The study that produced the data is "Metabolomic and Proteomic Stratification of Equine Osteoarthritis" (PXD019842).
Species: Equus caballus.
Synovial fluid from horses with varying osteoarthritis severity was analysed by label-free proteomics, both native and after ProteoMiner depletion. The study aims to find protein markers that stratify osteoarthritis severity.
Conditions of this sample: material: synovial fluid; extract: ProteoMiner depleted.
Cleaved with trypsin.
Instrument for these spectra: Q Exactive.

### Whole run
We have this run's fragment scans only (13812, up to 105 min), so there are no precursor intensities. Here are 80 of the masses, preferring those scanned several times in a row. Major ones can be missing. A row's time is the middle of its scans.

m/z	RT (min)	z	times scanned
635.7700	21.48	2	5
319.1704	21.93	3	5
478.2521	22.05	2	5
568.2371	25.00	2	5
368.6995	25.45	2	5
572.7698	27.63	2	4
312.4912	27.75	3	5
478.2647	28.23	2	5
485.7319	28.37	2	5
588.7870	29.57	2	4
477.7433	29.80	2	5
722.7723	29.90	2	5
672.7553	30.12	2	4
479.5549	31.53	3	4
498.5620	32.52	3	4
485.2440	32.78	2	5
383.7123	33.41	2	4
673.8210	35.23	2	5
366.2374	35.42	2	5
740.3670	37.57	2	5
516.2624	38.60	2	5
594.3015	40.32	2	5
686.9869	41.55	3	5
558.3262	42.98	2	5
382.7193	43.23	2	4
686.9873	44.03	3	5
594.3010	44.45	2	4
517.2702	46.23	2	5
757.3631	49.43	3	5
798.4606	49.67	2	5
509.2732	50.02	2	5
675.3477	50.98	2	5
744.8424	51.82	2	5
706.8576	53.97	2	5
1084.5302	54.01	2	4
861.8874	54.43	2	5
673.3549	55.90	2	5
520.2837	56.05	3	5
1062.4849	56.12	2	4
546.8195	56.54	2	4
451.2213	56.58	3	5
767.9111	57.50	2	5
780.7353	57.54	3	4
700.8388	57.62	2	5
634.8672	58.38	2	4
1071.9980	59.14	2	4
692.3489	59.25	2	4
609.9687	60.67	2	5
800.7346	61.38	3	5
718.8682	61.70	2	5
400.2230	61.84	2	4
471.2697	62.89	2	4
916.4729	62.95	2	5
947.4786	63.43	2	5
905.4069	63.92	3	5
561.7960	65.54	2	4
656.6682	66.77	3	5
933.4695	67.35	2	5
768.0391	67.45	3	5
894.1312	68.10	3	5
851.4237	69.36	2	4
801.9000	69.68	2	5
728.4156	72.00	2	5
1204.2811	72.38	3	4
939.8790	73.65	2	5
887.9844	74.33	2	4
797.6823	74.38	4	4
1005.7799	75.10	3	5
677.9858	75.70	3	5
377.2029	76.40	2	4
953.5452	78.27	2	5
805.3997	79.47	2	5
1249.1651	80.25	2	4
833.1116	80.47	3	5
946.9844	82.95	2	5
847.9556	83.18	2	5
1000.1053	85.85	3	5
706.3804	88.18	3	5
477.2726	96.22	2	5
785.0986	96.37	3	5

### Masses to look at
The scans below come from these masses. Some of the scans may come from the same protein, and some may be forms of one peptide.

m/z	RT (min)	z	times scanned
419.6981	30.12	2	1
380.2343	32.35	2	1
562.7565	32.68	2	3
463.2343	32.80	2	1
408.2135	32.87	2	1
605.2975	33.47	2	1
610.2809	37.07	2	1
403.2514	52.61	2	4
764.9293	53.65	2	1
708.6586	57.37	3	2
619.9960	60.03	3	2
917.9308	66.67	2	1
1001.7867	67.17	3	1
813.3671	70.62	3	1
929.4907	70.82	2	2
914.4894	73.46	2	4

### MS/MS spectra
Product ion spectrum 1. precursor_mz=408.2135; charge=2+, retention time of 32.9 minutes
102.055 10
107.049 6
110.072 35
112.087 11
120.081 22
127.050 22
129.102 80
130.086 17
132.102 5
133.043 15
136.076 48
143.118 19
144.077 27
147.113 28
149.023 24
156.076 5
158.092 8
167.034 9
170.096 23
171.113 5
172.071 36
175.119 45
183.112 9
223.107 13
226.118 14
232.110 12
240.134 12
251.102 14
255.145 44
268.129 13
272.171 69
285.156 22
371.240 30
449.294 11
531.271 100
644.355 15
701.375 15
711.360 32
Explained peaks: {"Imm-R-NH3": 112.087, "Imm-C(cam)": 133.043, "int GL-CO": 143.118, "a2+": 144.077, "y1-NH3+": 158.092, "int GL": 171.113, "b2+": 172.071, "y1+": 175.119, "y2-NH3+": 255.145, "b3-NH3+": 268.129, "y2+": 272.171, "b3+": 285.156, "y3+": 371.240, "y4+": 531.271, "y5+": 644.355, "y6+": 701.375}
Match: NGLC[Carbamidomethyl]VPR (confidence 0.99)

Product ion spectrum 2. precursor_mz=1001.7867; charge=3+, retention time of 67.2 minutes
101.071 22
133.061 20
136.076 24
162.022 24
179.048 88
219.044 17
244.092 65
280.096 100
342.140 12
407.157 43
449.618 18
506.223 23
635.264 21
Explained peaks: {"Imm-Q": 101.071, "Imm-Y": 136.076, "y1+": 179.048, "b2+": 244.092, "y2+": 280.096, "b3+": 407.157, "b4+": 506.223, "b5+": 635.264}
Match: DQYVEPENVAVQC[Carbamidomethyl]DSGYVVVGSQSITC[Carbamidomethyl] (confidence 0.60) / another sequence or form (confidence 0.40)

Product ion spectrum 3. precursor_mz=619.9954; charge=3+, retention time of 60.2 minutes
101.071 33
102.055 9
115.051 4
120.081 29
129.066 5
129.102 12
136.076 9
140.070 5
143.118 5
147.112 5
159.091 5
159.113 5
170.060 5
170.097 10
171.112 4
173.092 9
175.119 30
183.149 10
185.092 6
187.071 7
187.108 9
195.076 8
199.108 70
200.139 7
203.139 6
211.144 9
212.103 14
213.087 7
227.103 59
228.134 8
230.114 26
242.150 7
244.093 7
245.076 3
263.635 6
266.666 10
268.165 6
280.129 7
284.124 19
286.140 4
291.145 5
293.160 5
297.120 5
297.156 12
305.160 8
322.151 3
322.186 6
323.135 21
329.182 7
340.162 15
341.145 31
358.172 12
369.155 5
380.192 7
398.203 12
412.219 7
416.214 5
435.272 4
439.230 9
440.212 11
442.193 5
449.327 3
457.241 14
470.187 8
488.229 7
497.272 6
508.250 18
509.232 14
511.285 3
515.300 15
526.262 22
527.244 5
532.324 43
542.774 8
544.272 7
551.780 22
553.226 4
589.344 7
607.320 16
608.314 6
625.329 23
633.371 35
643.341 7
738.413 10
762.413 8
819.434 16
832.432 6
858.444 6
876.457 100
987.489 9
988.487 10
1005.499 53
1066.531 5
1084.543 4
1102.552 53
Explained peaks: {"a1+": 101.071, "Imm-E": 102.055, "int GG": 115.051, "Imm-F": 120.081, "int VS-CO": 159.113, "int TP-CO": 171.112, "y1+": 175.119, "int LP-CO": 183.149, "int EG": 187.071, "int VS": 187.108, "int TP": 199.108, "int QV-CO": 200.139, "int LP": 211.144, "b2-H2O+": 212.103, "b2-NH3+": 213.087, "int PE": 227.103, "int QV": 228.134, "b2+": 230.114, "int EGG": 244.093, "y4++": 266.666, "int PEG": 284.124, "y2-NH3+": 305.160, "y2+": 322.186, "int TQV": 329.182, "b3-H2O+": 340.162, "b3-NH3+": 341.145, "b3+": 358.172, "int TQVS": 416.214, "y3+": 435.272, "b4-H2O+": 439.230, "b4-NH3+": 440.212, "b4+": 457.241, "int PEGGE": 470.187, "y4-NH3+": 515.300, "b5-H2O+": 526.262, "b5-NH3+": 527.244, "y4+": 532.324, "y10-H2O++": 542.774, "b5+": 544.272, "y10++": 551.780, "b6-H2O+": 625.329, "y5+": 633.371, "b6+": 643.341, "b7-H2O+": 738.413, "y6+": 762.413, "y7+": 819.434, "y8-H2O+": 858.444, "y8+": 876.457, "y9-H2O+": 987.489, "y9-H2O+ M+1": 988.487, "y9+": 1005.499, "y10-H2O+": 1084.543, "y10+": 1102.552}
Match: QTQVSVLPEGGETPLFR (confidence 0.99)

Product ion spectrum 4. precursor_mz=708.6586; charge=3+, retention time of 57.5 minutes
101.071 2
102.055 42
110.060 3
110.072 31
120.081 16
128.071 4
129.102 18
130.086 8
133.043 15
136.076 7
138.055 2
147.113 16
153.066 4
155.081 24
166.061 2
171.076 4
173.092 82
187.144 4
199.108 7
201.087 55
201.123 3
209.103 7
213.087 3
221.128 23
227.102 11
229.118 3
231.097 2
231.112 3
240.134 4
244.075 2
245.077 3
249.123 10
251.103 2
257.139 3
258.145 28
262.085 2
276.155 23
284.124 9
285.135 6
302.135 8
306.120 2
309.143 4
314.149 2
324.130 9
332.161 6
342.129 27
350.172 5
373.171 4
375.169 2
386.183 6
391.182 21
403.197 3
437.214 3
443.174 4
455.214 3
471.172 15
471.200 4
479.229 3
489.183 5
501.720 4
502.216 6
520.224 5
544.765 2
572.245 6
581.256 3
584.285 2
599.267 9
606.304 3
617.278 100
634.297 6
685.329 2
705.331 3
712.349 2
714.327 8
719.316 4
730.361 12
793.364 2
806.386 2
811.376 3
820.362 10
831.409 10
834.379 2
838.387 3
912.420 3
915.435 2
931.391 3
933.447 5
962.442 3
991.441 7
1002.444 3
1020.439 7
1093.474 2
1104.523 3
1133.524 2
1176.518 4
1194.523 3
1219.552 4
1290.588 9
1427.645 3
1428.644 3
Explained peaks: {"Imm-E": 102.055, "Imm-H": 110.072, "Imm-F": 120.081, "y1-H2O+": 129.102, "y1-NH3+": 130.086, "Imm-C(cam)": 133.043, "y1+": 147.113, "a2+": 173.092, "int PE-CO": 199.108, "b2+": 201.087, "int DI-CO": 201.123, "int HA": 209.103, "int ET-H2O": 213.087, "int TF-CO": 221.128, "int PE": 227.102, "int DI": 229.118, "int ET": 231.097, "int TF-H2O": 231.112, "int C[Carbamidomethyl]T-H2O": 244.075, "int ED": 245.077, "int TF": 249.123, "int FH-CO": 257.139, "y2-H2O+": 258.145, "int C[Carbamidomethyl]T": 262.085, "y2+": 276.155, "b3-H2O+": 284.124, "int FH": 285.135, "b3+": 302.135, "y5++": 309.143, "int HAD": 324.130, "int TFT-H2O": 332.161, "int PED": 342.129, "int TFT": 350.172, "y3-H2O+": 373.171, "int IC[Carbamidomethyl]T": 375.169, "int TFH": 386.183, "y3+": 391.182, "int HADI": 437.214, "int LPED": 455.214, "int PEDE": 471.172, "int FHAD": 471.200, "b9-H2O++": 501.720, "y4-H2O+": 502.216, "y4+": 520.224, "y5-H2O+": 599.267, "y5+": 617.278, "y6-H2O+": 712.349, "y12++": 714.327, "y6+": 730.361, "a7+": 806.386, "y7+": 831.409, "b7+": 834.379, "y14++": 838.387, "y16++": 962.442, "y8+": 991.441, "b9+": 1020.439, "y9+": 1104.523, "b10+": 1133.524, "y10+": 1219.552, "y11+": 1290.588, "y12+": 1427.645, "y12+ M+1": 1428.644}
Match: AETFTFHADIC[Carbamidomethyl]TLPEDEK (confidence 0.99)

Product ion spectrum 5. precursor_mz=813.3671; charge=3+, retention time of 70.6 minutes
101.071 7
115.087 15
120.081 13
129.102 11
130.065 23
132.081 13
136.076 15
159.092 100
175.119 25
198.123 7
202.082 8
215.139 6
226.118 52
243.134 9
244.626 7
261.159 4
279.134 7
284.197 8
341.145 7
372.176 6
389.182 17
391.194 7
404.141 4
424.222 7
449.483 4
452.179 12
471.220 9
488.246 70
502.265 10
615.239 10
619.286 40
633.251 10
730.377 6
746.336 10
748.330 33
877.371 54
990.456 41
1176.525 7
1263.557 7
Explained peaks: {"Imm-Q": 101.071, "Imm-Y": 136.076, "Imm-W": 159.092, "y1+": 175.119, "int PQ-CO": 198.123, "int SN": 202.082, "int IE-CO": 215.139, "int PQ": 226.118, "int IE": 243.134, "y4++": 244.626, "int DPQ": 341.145, "int IEE": 372.176, "int PQY": 389.182, "y3+": 391.194, "int DSNS": 404.141, "b4-H2O+": 452.179, "y4-NH3+": 471.220, "y4+": 488.246, "int PQYL": 502.265, "b5-H2O+": 615.239, "y5+": 619.286, "b5+": 633.251, "int PQYLLD": 730.377, "b6+": 746.336, "y6+": 748.330, "y7+": 877.371, "y8+": 990.456, "y9+": 1176.525, "y10+": 1263.557}
Match: EDPQYLLDSNSWIEEMPSER (confidence 0.99)

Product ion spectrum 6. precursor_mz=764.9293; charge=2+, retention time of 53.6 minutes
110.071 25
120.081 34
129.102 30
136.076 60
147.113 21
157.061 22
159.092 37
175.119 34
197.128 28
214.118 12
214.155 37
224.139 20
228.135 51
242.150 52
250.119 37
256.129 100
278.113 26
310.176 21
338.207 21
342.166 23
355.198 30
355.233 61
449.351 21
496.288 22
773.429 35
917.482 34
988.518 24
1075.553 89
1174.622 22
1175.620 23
Explained peaks: {"Imm-Y": 136.076, "y1+": 175.119, "a2+": 214.155, "b2-H2O+": 224.139, "b2+": 242.150, "b3-NH3+": 338.207, "b3+": 355.233, "y5-NH3+": 496.288, "y7+": 773.429, "y9+": 917.482, "y10+": 988.518, "y11+": 1075.553, "y12+": 1174.622, "y12+ M+1": 1175.620}
Match: QLLVSAGSPYPAVAR (confidence 0.99)

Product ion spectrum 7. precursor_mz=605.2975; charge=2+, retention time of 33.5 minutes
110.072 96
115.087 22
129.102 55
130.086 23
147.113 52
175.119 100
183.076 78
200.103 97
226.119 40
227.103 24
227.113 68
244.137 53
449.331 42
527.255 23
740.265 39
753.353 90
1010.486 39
Explained peaks: {"Imm-H": 110.072, "b2-NH3+": 183.076, "b2+": 200.103, "int PE": 227.103, "y2+": 227.113, "y5+": 527.255, "y7+": 753.353, "y10+": 1010.486}
Match: AQGSLPEVSNHA (confidence 0.90)

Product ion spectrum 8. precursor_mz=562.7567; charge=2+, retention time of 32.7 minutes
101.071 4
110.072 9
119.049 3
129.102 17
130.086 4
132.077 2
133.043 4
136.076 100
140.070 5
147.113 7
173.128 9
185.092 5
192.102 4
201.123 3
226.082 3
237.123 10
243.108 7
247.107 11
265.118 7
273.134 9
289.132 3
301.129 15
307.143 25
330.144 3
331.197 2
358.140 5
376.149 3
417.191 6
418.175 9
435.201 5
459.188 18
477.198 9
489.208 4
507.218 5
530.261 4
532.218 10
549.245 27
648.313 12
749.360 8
Explained peaks: {"Imm-Q": 101.071, "y1-H2O+": 129.102, "y1-NH3+": 130.086, "Imm-C(cam)": 133.043, "Imm-Y": 136.076, "y1+": 147.113, "int TV-CO": 173.128, "a2+": 185.092, "int TV": 201.123, "int TY-CO": 237.123, "int NQ": 243.108, "int TY-H2O": 247.107, "int TY": 265.118, "y2-H2O+": 289.132, "y2+": 307.143, "b3-H2O+": 358.140, "b3+": 376.149, "y3-H2O+": 417.191, "y3-NH3+": 418.175, "y3+": 435.201, "b4-H2O+": 459.188, "b4+": 477.198, "y4-NH3+": 532.218, "y4+": 549.245, "y5+": 648.313, "y6+": 749.360}
Match: [Gln->pyro-Glu]-QTYTVNQC[Carbamidomethyl]K (confidence 0.99)

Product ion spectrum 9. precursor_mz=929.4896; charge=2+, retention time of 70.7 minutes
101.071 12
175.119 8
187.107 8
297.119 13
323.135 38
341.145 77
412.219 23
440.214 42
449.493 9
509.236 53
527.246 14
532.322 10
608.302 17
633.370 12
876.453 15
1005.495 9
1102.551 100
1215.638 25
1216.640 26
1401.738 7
Same neutral mass as scan 3, at another charge, but 10 min later. Shared peaks include that scan's y1+, y4+, y5+, y8+, y9+ and y10+.
Explained peaks: {"a1+": 101.071, "y1+": 175.119, "int VS": 187.107, "b3-NH3+": 341.145, "b4-NH3+": 440.214, "b5-NH3+": 527.246, "y4+": 532.322, "y5+": 633.370, "y8+": 876.453, "y9+": 1005.495, "y10+": 1102.551, "y11+": 1215.638, "y11+ M+1": 1216.640, "y13+": 1401.738}
Match: QTQVSVLPEGGETPLFR (confidence 0.99)

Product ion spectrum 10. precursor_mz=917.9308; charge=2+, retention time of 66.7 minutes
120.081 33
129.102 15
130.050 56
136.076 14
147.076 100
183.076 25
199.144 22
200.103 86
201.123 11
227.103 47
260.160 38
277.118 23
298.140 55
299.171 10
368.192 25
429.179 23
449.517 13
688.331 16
Explained peaks: {"Imm-F": 120.081, "y1-NH3+": 130.050, "y1+": 147.076, "b2-NH3+": 183.076, "b2+": 200.103, "int EP": 227.103, "y2+": 260.160, "int FE": 277.118, "int AEP": 298.140, "b3+": 299.171, "b4-H2O+": 368.192, "int PEAM": 429.179, "y6+": 688.331}
Match: AQVSVFEEGAEPEAMLQ (confidence 0.90)

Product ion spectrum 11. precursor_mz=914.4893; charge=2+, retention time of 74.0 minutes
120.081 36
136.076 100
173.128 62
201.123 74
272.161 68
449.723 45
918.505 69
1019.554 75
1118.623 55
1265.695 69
Explained peaks: {"Imm-F": 120.081, "Imm-Y": 136.076, "a2+": 173.128, "b2+": 201.123, "b3+": 272.161, "y8+": 918.505, "y9+": 1019.554, "y10+": 1118.623, "y11+": 1265.695}
Match: SLAYQFVTPLTSMTIR (confidence 0.90)

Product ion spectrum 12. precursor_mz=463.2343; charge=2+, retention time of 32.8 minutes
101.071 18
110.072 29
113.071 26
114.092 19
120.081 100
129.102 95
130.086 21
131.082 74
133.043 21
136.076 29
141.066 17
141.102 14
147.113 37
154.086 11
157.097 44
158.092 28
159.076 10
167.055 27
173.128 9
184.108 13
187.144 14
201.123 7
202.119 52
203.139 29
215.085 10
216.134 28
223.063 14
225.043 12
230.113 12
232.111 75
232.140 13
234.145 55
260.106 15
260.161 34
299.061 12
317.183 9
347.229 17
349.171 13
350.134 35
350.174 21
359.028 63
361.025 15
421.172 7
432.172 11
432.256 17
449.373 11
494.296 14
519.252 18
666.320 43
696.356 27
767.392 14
Explained peaks: {"Imm-F": 120.081, "y1-H2O+": 129.102, "y1-NH3+": 130.086, "a1+": 131.082, "y1+": 147.113, "b1+": 159.076, "a2+": 202.119, "y2-H2O+": 216.134, "b2+": 230.113, "y2+": 234.145, "y3+": 347.229, "int SDF": 350.134, "int ASDF": 421.172, "b4+": 432.172, "y4+": 494.296, "y6+": 696.356, "y7+": 767.392}
Match: [Carbamidomethyl]-TASDFISK (confidence 0.90)

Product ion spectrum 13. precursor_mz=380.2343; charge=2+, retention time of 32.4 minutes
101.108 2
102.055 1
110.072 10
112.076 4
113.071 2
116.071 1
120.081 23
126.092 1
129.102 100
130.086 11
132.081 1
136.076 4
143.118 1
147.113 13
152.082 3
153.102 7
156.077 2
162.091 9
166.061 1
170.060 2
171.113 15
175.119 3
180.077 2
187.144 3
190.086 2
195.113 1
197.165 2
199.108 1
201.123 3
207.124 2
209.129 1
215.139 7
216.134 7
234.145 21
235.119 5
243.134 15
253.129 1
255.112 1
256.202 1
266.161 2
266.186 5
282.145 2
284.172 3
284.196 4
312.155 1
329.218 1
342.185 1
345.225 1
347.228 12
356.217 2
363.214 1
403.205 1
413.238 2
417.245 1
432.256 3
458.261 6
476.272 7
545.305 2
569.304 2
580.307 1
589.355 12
Explained peaks: {"Imm-K": 101.108, "Imm-E": 102.055, "y1-H2O+": 129.102, "y1-NH3+": 130.086, "a2+": 143.118, "y1+": 147.113, "b2-H2O+": 153.102, "b2+": 171.113, "y2-H2O+": 216.134, "y2+": 234.145, "a3+": 256.202, "b3-H2O+": 266.186, "b3+": 284.196, "y3-H2O+": 329.218, "y3+": 347.228, "int LEL": 356.217, "b4+": 413.238, "y4-H2O+": 458.261, "y4+": 476.272, "y5+": 589.355}
Match: LGLELSK (confidence 0.50) / IGLELSK (confidence 0.50)

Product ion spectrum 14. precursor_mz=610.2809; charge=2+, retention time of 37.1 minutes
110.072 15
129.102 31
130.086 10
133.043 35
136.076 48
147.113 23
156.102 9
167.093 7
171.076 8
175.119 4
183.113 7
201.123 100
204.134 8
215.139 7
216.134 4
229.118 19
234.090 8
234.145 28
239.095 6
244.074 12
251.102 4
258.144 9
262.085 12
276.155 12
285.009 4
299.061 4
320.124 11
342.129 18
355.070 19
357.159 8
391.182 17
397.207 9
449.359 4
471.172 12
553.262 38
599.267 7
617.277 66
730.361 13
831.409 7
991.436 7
Compared with scan 4, this peptide measures about 904.41 Da lighter. Recurring here: that scan's y1+, y2+, y3+, y5+, y6+, y7+ and y8+. Moved by the same mass: scan 4's b10+ to 229.118 (b2+ here).
Explained peaks: {"y1-H2O+": 129.102, "y1-NH3+": 130.086, "Imm-C(cam)": 133.043, "y1+": 147.113, "a2+": 201.123, "int TL": 215.139, "b2+": 229.118, "int C[Carbamidomethyl]T-CO": 234.090, "int C[Carbamidomethyl]T-H2O": 244.074, "y2-H2O+": 258.144, "int C[Carbamidomethyl]T": 262.085, "y2+": 276.155, "int PED": 342.129, "y3+": 391.182, "int PEDE": 471.172, "y5-H2O+": 599.267, "y5+": 617.277, "y6+": 730.361, "y7+": 831.409, "y8+": 991.436}
Match: DIC[Carbamidomethyl]TLPEDEK (confidence 0.99)

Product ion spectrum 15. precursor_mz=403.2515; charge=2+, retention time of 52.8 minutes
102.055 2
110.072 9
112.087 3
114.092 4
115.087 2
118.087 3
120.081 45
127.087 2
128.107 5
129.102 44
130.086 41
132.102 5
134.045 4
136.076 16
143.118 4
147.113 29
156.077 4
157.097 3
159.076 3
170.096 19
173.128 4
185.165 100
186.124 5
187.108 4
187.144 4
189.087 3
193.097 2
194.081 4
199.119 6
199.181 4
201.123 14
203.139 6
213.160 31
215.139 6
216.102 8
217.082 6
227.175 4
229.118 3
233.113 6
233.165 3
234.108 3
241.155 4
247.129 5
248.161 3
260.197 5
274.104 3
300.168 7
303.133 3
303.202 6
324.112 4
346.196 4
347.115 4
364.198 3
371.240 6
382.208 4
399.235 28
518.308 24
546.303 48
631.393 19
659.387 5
Explained peaks: {"Imm-F": 120.081, "y1-H2O+": 129.102, "y1-NH3+": 130.086, "y1+": 147.113, "y2+": 260.197, "a4+": 371.240, "b4-NH3+": 382.208, "b4+": 399.235, "a5+": 518.308, "b5+": 546.303, "a6+": 631.393, "b6+": 659.387}
Match: NGVKFLK (confidence 0.50) / [Carbamidomethyl]-KAAAFLK (confidence 0.05) / another sequence or form (confidence 0.45)

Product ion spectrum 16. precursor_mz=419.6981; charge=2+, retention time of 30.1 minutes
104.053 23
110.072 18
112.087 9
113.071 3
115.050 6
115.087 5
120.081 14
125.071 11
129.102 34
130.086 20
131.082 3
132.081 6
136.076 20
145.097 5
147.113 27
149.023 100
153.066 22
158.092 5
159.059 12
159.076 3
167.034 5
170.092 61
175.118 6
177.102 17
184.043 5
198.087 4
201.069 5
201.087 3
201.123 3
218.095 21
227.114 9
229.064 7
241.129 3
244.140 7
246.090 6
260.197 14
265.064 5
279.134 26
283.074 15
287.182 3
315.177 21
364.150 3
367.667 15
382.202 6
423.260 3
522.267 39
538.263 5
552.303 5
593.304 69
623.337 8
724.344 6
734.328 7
Explained peaks: {"Imm-M": 104.053, "Imm-R-NH3": 112.087, "Imm-Y": 136.076, "a2+": 218.095, "b2-NH3+": 229.064, "b2+": 246.090, "y2+": 279.134, "int ASR": 315.177, "y4+": 522.267, "y5+": 593.304, "y6+": 724.344}
Match: NMASRPY (confidence 0.95)

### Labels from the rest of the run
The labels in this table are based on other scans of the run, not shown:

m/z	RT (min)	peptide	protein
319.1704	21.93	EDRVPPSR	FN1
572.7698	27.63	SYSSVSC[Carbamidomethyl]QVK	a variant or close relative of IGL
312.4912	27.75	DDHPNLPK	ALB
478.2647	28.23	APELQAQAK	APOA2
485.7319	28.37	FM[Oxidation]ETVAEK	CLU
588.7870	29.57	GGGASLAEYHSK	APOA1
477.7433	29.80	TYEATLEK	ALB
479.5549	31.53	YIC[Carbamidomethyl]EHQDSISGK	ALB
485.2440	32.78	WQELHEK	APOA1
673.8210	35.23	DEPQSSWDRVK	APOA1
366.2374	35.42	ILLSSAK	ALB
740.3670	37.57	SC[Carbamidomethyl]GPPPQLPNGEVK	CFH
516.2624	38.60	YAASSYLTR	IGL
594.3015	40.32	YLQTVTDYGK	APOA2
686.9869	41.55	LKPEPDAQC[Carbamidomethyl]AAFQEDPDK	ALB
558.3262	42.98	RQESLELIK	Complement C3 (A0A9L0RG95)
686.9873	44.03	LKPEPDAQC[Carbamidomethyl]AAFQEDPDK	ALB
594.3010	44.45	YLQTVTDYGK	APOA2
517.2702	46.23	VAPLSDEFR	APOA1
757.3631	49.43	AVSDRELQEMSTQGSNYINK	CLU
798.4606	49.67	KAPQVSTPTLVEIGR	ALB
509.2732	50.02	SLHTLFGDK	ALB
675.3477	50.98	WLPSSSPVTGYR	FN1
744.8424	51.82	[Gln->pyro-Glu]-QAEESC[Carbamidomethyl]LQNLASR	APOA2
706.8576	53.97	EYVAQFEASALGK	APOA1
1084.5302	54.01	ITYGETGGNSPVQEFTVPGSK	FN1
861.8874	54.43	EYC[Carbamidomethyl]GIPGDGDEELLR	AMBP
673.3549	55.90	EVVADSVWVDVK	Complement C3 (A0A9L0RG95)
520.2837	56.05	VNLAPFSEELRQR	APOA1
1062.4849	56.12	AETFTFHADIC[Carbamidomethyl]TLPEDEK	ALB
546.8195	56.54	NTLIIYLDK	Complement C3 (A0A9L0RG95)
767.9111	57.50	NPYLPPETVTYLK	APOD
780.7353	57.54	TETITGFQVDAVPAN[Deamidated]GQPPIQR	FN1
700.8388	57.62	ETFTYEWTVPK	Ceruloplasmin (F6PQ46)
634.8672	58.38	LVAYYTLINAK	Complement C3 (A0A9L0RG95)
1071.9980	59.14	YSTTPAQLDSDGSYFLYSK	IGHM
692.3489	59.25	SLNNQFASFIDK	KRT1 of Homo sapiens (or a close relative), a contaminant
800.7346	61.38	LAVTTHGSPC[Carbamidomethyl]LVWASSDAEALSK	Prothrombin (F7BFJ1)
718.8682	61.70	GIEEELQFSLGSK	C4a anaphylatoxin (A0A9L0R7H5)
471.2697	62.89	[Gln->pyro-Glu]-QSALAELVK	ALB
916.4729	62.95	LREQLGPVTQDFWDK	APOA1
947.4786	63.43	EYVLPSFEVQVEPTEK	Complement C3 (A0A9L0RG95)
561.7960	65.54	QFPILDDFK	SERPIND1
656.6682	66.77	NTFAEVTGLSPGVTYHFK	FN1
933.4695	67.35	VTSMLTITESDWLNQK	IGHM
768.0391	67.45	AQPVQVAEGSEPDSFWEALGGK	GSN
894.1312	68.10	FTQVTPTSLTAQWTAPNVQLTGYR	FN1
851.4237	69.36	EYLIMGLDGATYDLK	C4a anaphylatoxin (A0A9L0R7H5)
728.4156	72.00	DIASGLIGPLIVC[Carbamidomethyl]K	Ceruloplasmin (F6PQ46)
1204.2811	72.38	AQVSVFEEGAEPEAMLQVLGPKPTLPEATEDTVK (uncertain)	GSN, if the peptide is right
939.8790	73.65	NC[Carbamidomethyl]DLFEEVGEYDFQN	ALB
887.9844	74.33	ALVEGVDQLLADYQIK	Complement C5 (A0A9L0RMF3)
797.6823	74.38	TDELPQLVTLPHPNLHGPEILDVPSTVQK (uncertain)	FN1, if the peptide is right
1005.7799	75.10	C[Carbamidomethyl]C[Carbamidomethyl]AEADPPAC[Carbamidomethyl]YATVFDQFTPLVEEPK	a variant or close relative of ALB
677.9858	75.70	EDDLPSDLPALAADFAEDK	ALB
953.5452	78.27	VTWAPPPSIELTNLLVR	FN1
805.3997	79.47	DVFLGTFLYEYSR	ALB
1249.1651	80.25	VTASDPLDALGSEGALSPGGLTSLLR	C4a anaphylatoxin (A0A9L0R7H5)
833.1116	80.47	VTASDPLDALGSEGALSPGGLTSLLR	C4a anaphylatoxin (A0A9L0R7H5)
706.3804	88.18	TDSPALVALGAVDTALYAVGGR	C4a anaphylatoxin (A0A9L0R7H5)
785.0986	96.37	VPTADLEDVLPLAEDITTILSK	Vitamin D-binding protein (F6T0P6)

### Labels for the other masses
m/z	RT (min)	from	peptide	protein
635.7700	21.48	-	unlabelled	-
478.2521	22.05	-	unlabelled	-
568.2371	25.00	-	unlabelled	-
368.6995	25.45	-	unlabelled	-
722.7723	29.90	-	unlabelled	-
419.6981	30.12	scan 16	NMASRPY	Ceruloplasmin (F6PQ46)
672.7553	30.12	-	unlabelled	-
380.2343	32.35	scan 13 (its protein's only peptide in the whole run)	LGLELSK (I or L uncertain)	OSBPL2 (rests on one peptide)
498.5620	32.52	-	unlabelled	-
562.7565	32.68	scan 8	[Gln->pyro-Glu]-QTYTVNQC[Carbamidomethyl]K	Ceruloplasmin (F6PQ46)
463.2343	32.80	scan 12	[Carbamidomethyl]-TASDFISK	GSN
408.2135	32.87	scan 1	NGLC[Carbamidomethyl]VPR	APOM
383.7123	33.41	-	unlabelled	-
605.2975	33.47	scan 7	AQGSLPEVSNHA	ITIH1
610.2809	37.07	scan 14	DIC[Carbamidomethyl]TLPEDEK	ALB
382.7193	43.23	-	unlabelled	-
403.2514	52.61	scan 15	NGVKFLK (uncertain)	-
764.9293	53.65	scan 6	QLLVSAGSPYPAVAR	C4a anaphylatoxin (A0A9L0R7H5)
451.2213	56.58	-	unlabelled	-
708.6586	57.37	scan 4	AETFTFHADIC[Carbamidomethyl]TLPEDEK	ALB
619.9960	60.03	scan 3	QTQVSVLPEGGETPLFR	GSN
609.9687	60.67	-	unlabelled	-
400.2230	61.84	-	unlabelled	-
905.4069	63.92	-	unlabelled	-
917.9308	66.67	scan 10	AQVSVFEEGAEPEAMLQ	GSN
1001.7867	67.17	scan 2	DQYVEPENVAVQC[Carbamidomethyl]DSGYVVVGSQSITC[Carbamidomethyl] (uncertain)	Sushi domain-containing protein (F6YWC0), if the peptide is right
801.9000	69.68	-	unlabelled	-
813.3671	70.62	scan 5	EDPQYLLDSNSWIEEMPSER	C4a anaphylatoxin (A0A9L0R7H5)
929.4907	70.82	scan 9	QTQVSVLPEGGETPLFR	GSN
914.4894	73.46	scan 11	SLAYQFVTPLTSMTIR	ITIH1
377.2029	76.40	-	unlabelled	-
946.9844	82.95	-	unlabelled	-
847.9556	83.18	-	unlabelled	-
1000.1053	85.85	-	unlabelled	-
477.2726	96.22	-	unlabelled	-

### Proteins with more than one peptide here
- Scans 3, 9, 10 and 12: 3 peptides of Gelsolin (GSN, Q28372). These scans cover residues 205-221, 310-317 and 323-339 of its 731 residues.
- Scans 4 and 14: 2 peptides of Albumin (ALB, P35747). These scans cover residues 527-544 of its 607 residues.
- Scans 5 and 6: 2 peptides of C4a anaphylatoxin (LOC100059239, A0A9L0R7H5). These scans cover residues 444-458 and 1697-1716 of its 1744 residues.
- Scans 7 and 11: 2 peptides of Inter-alpha-trypsin inhibitor heavy chain H1 (ITIH1, A0A9L0S1S1). These scans cover residues 383-394 and 596-611 of its 908 residues.
- Scans 8 and 16: 2 peptides of Ceruloplasmin (CP, F6PQ46). These scans cover residues 710-718 and 826-832 of its 1066 residues.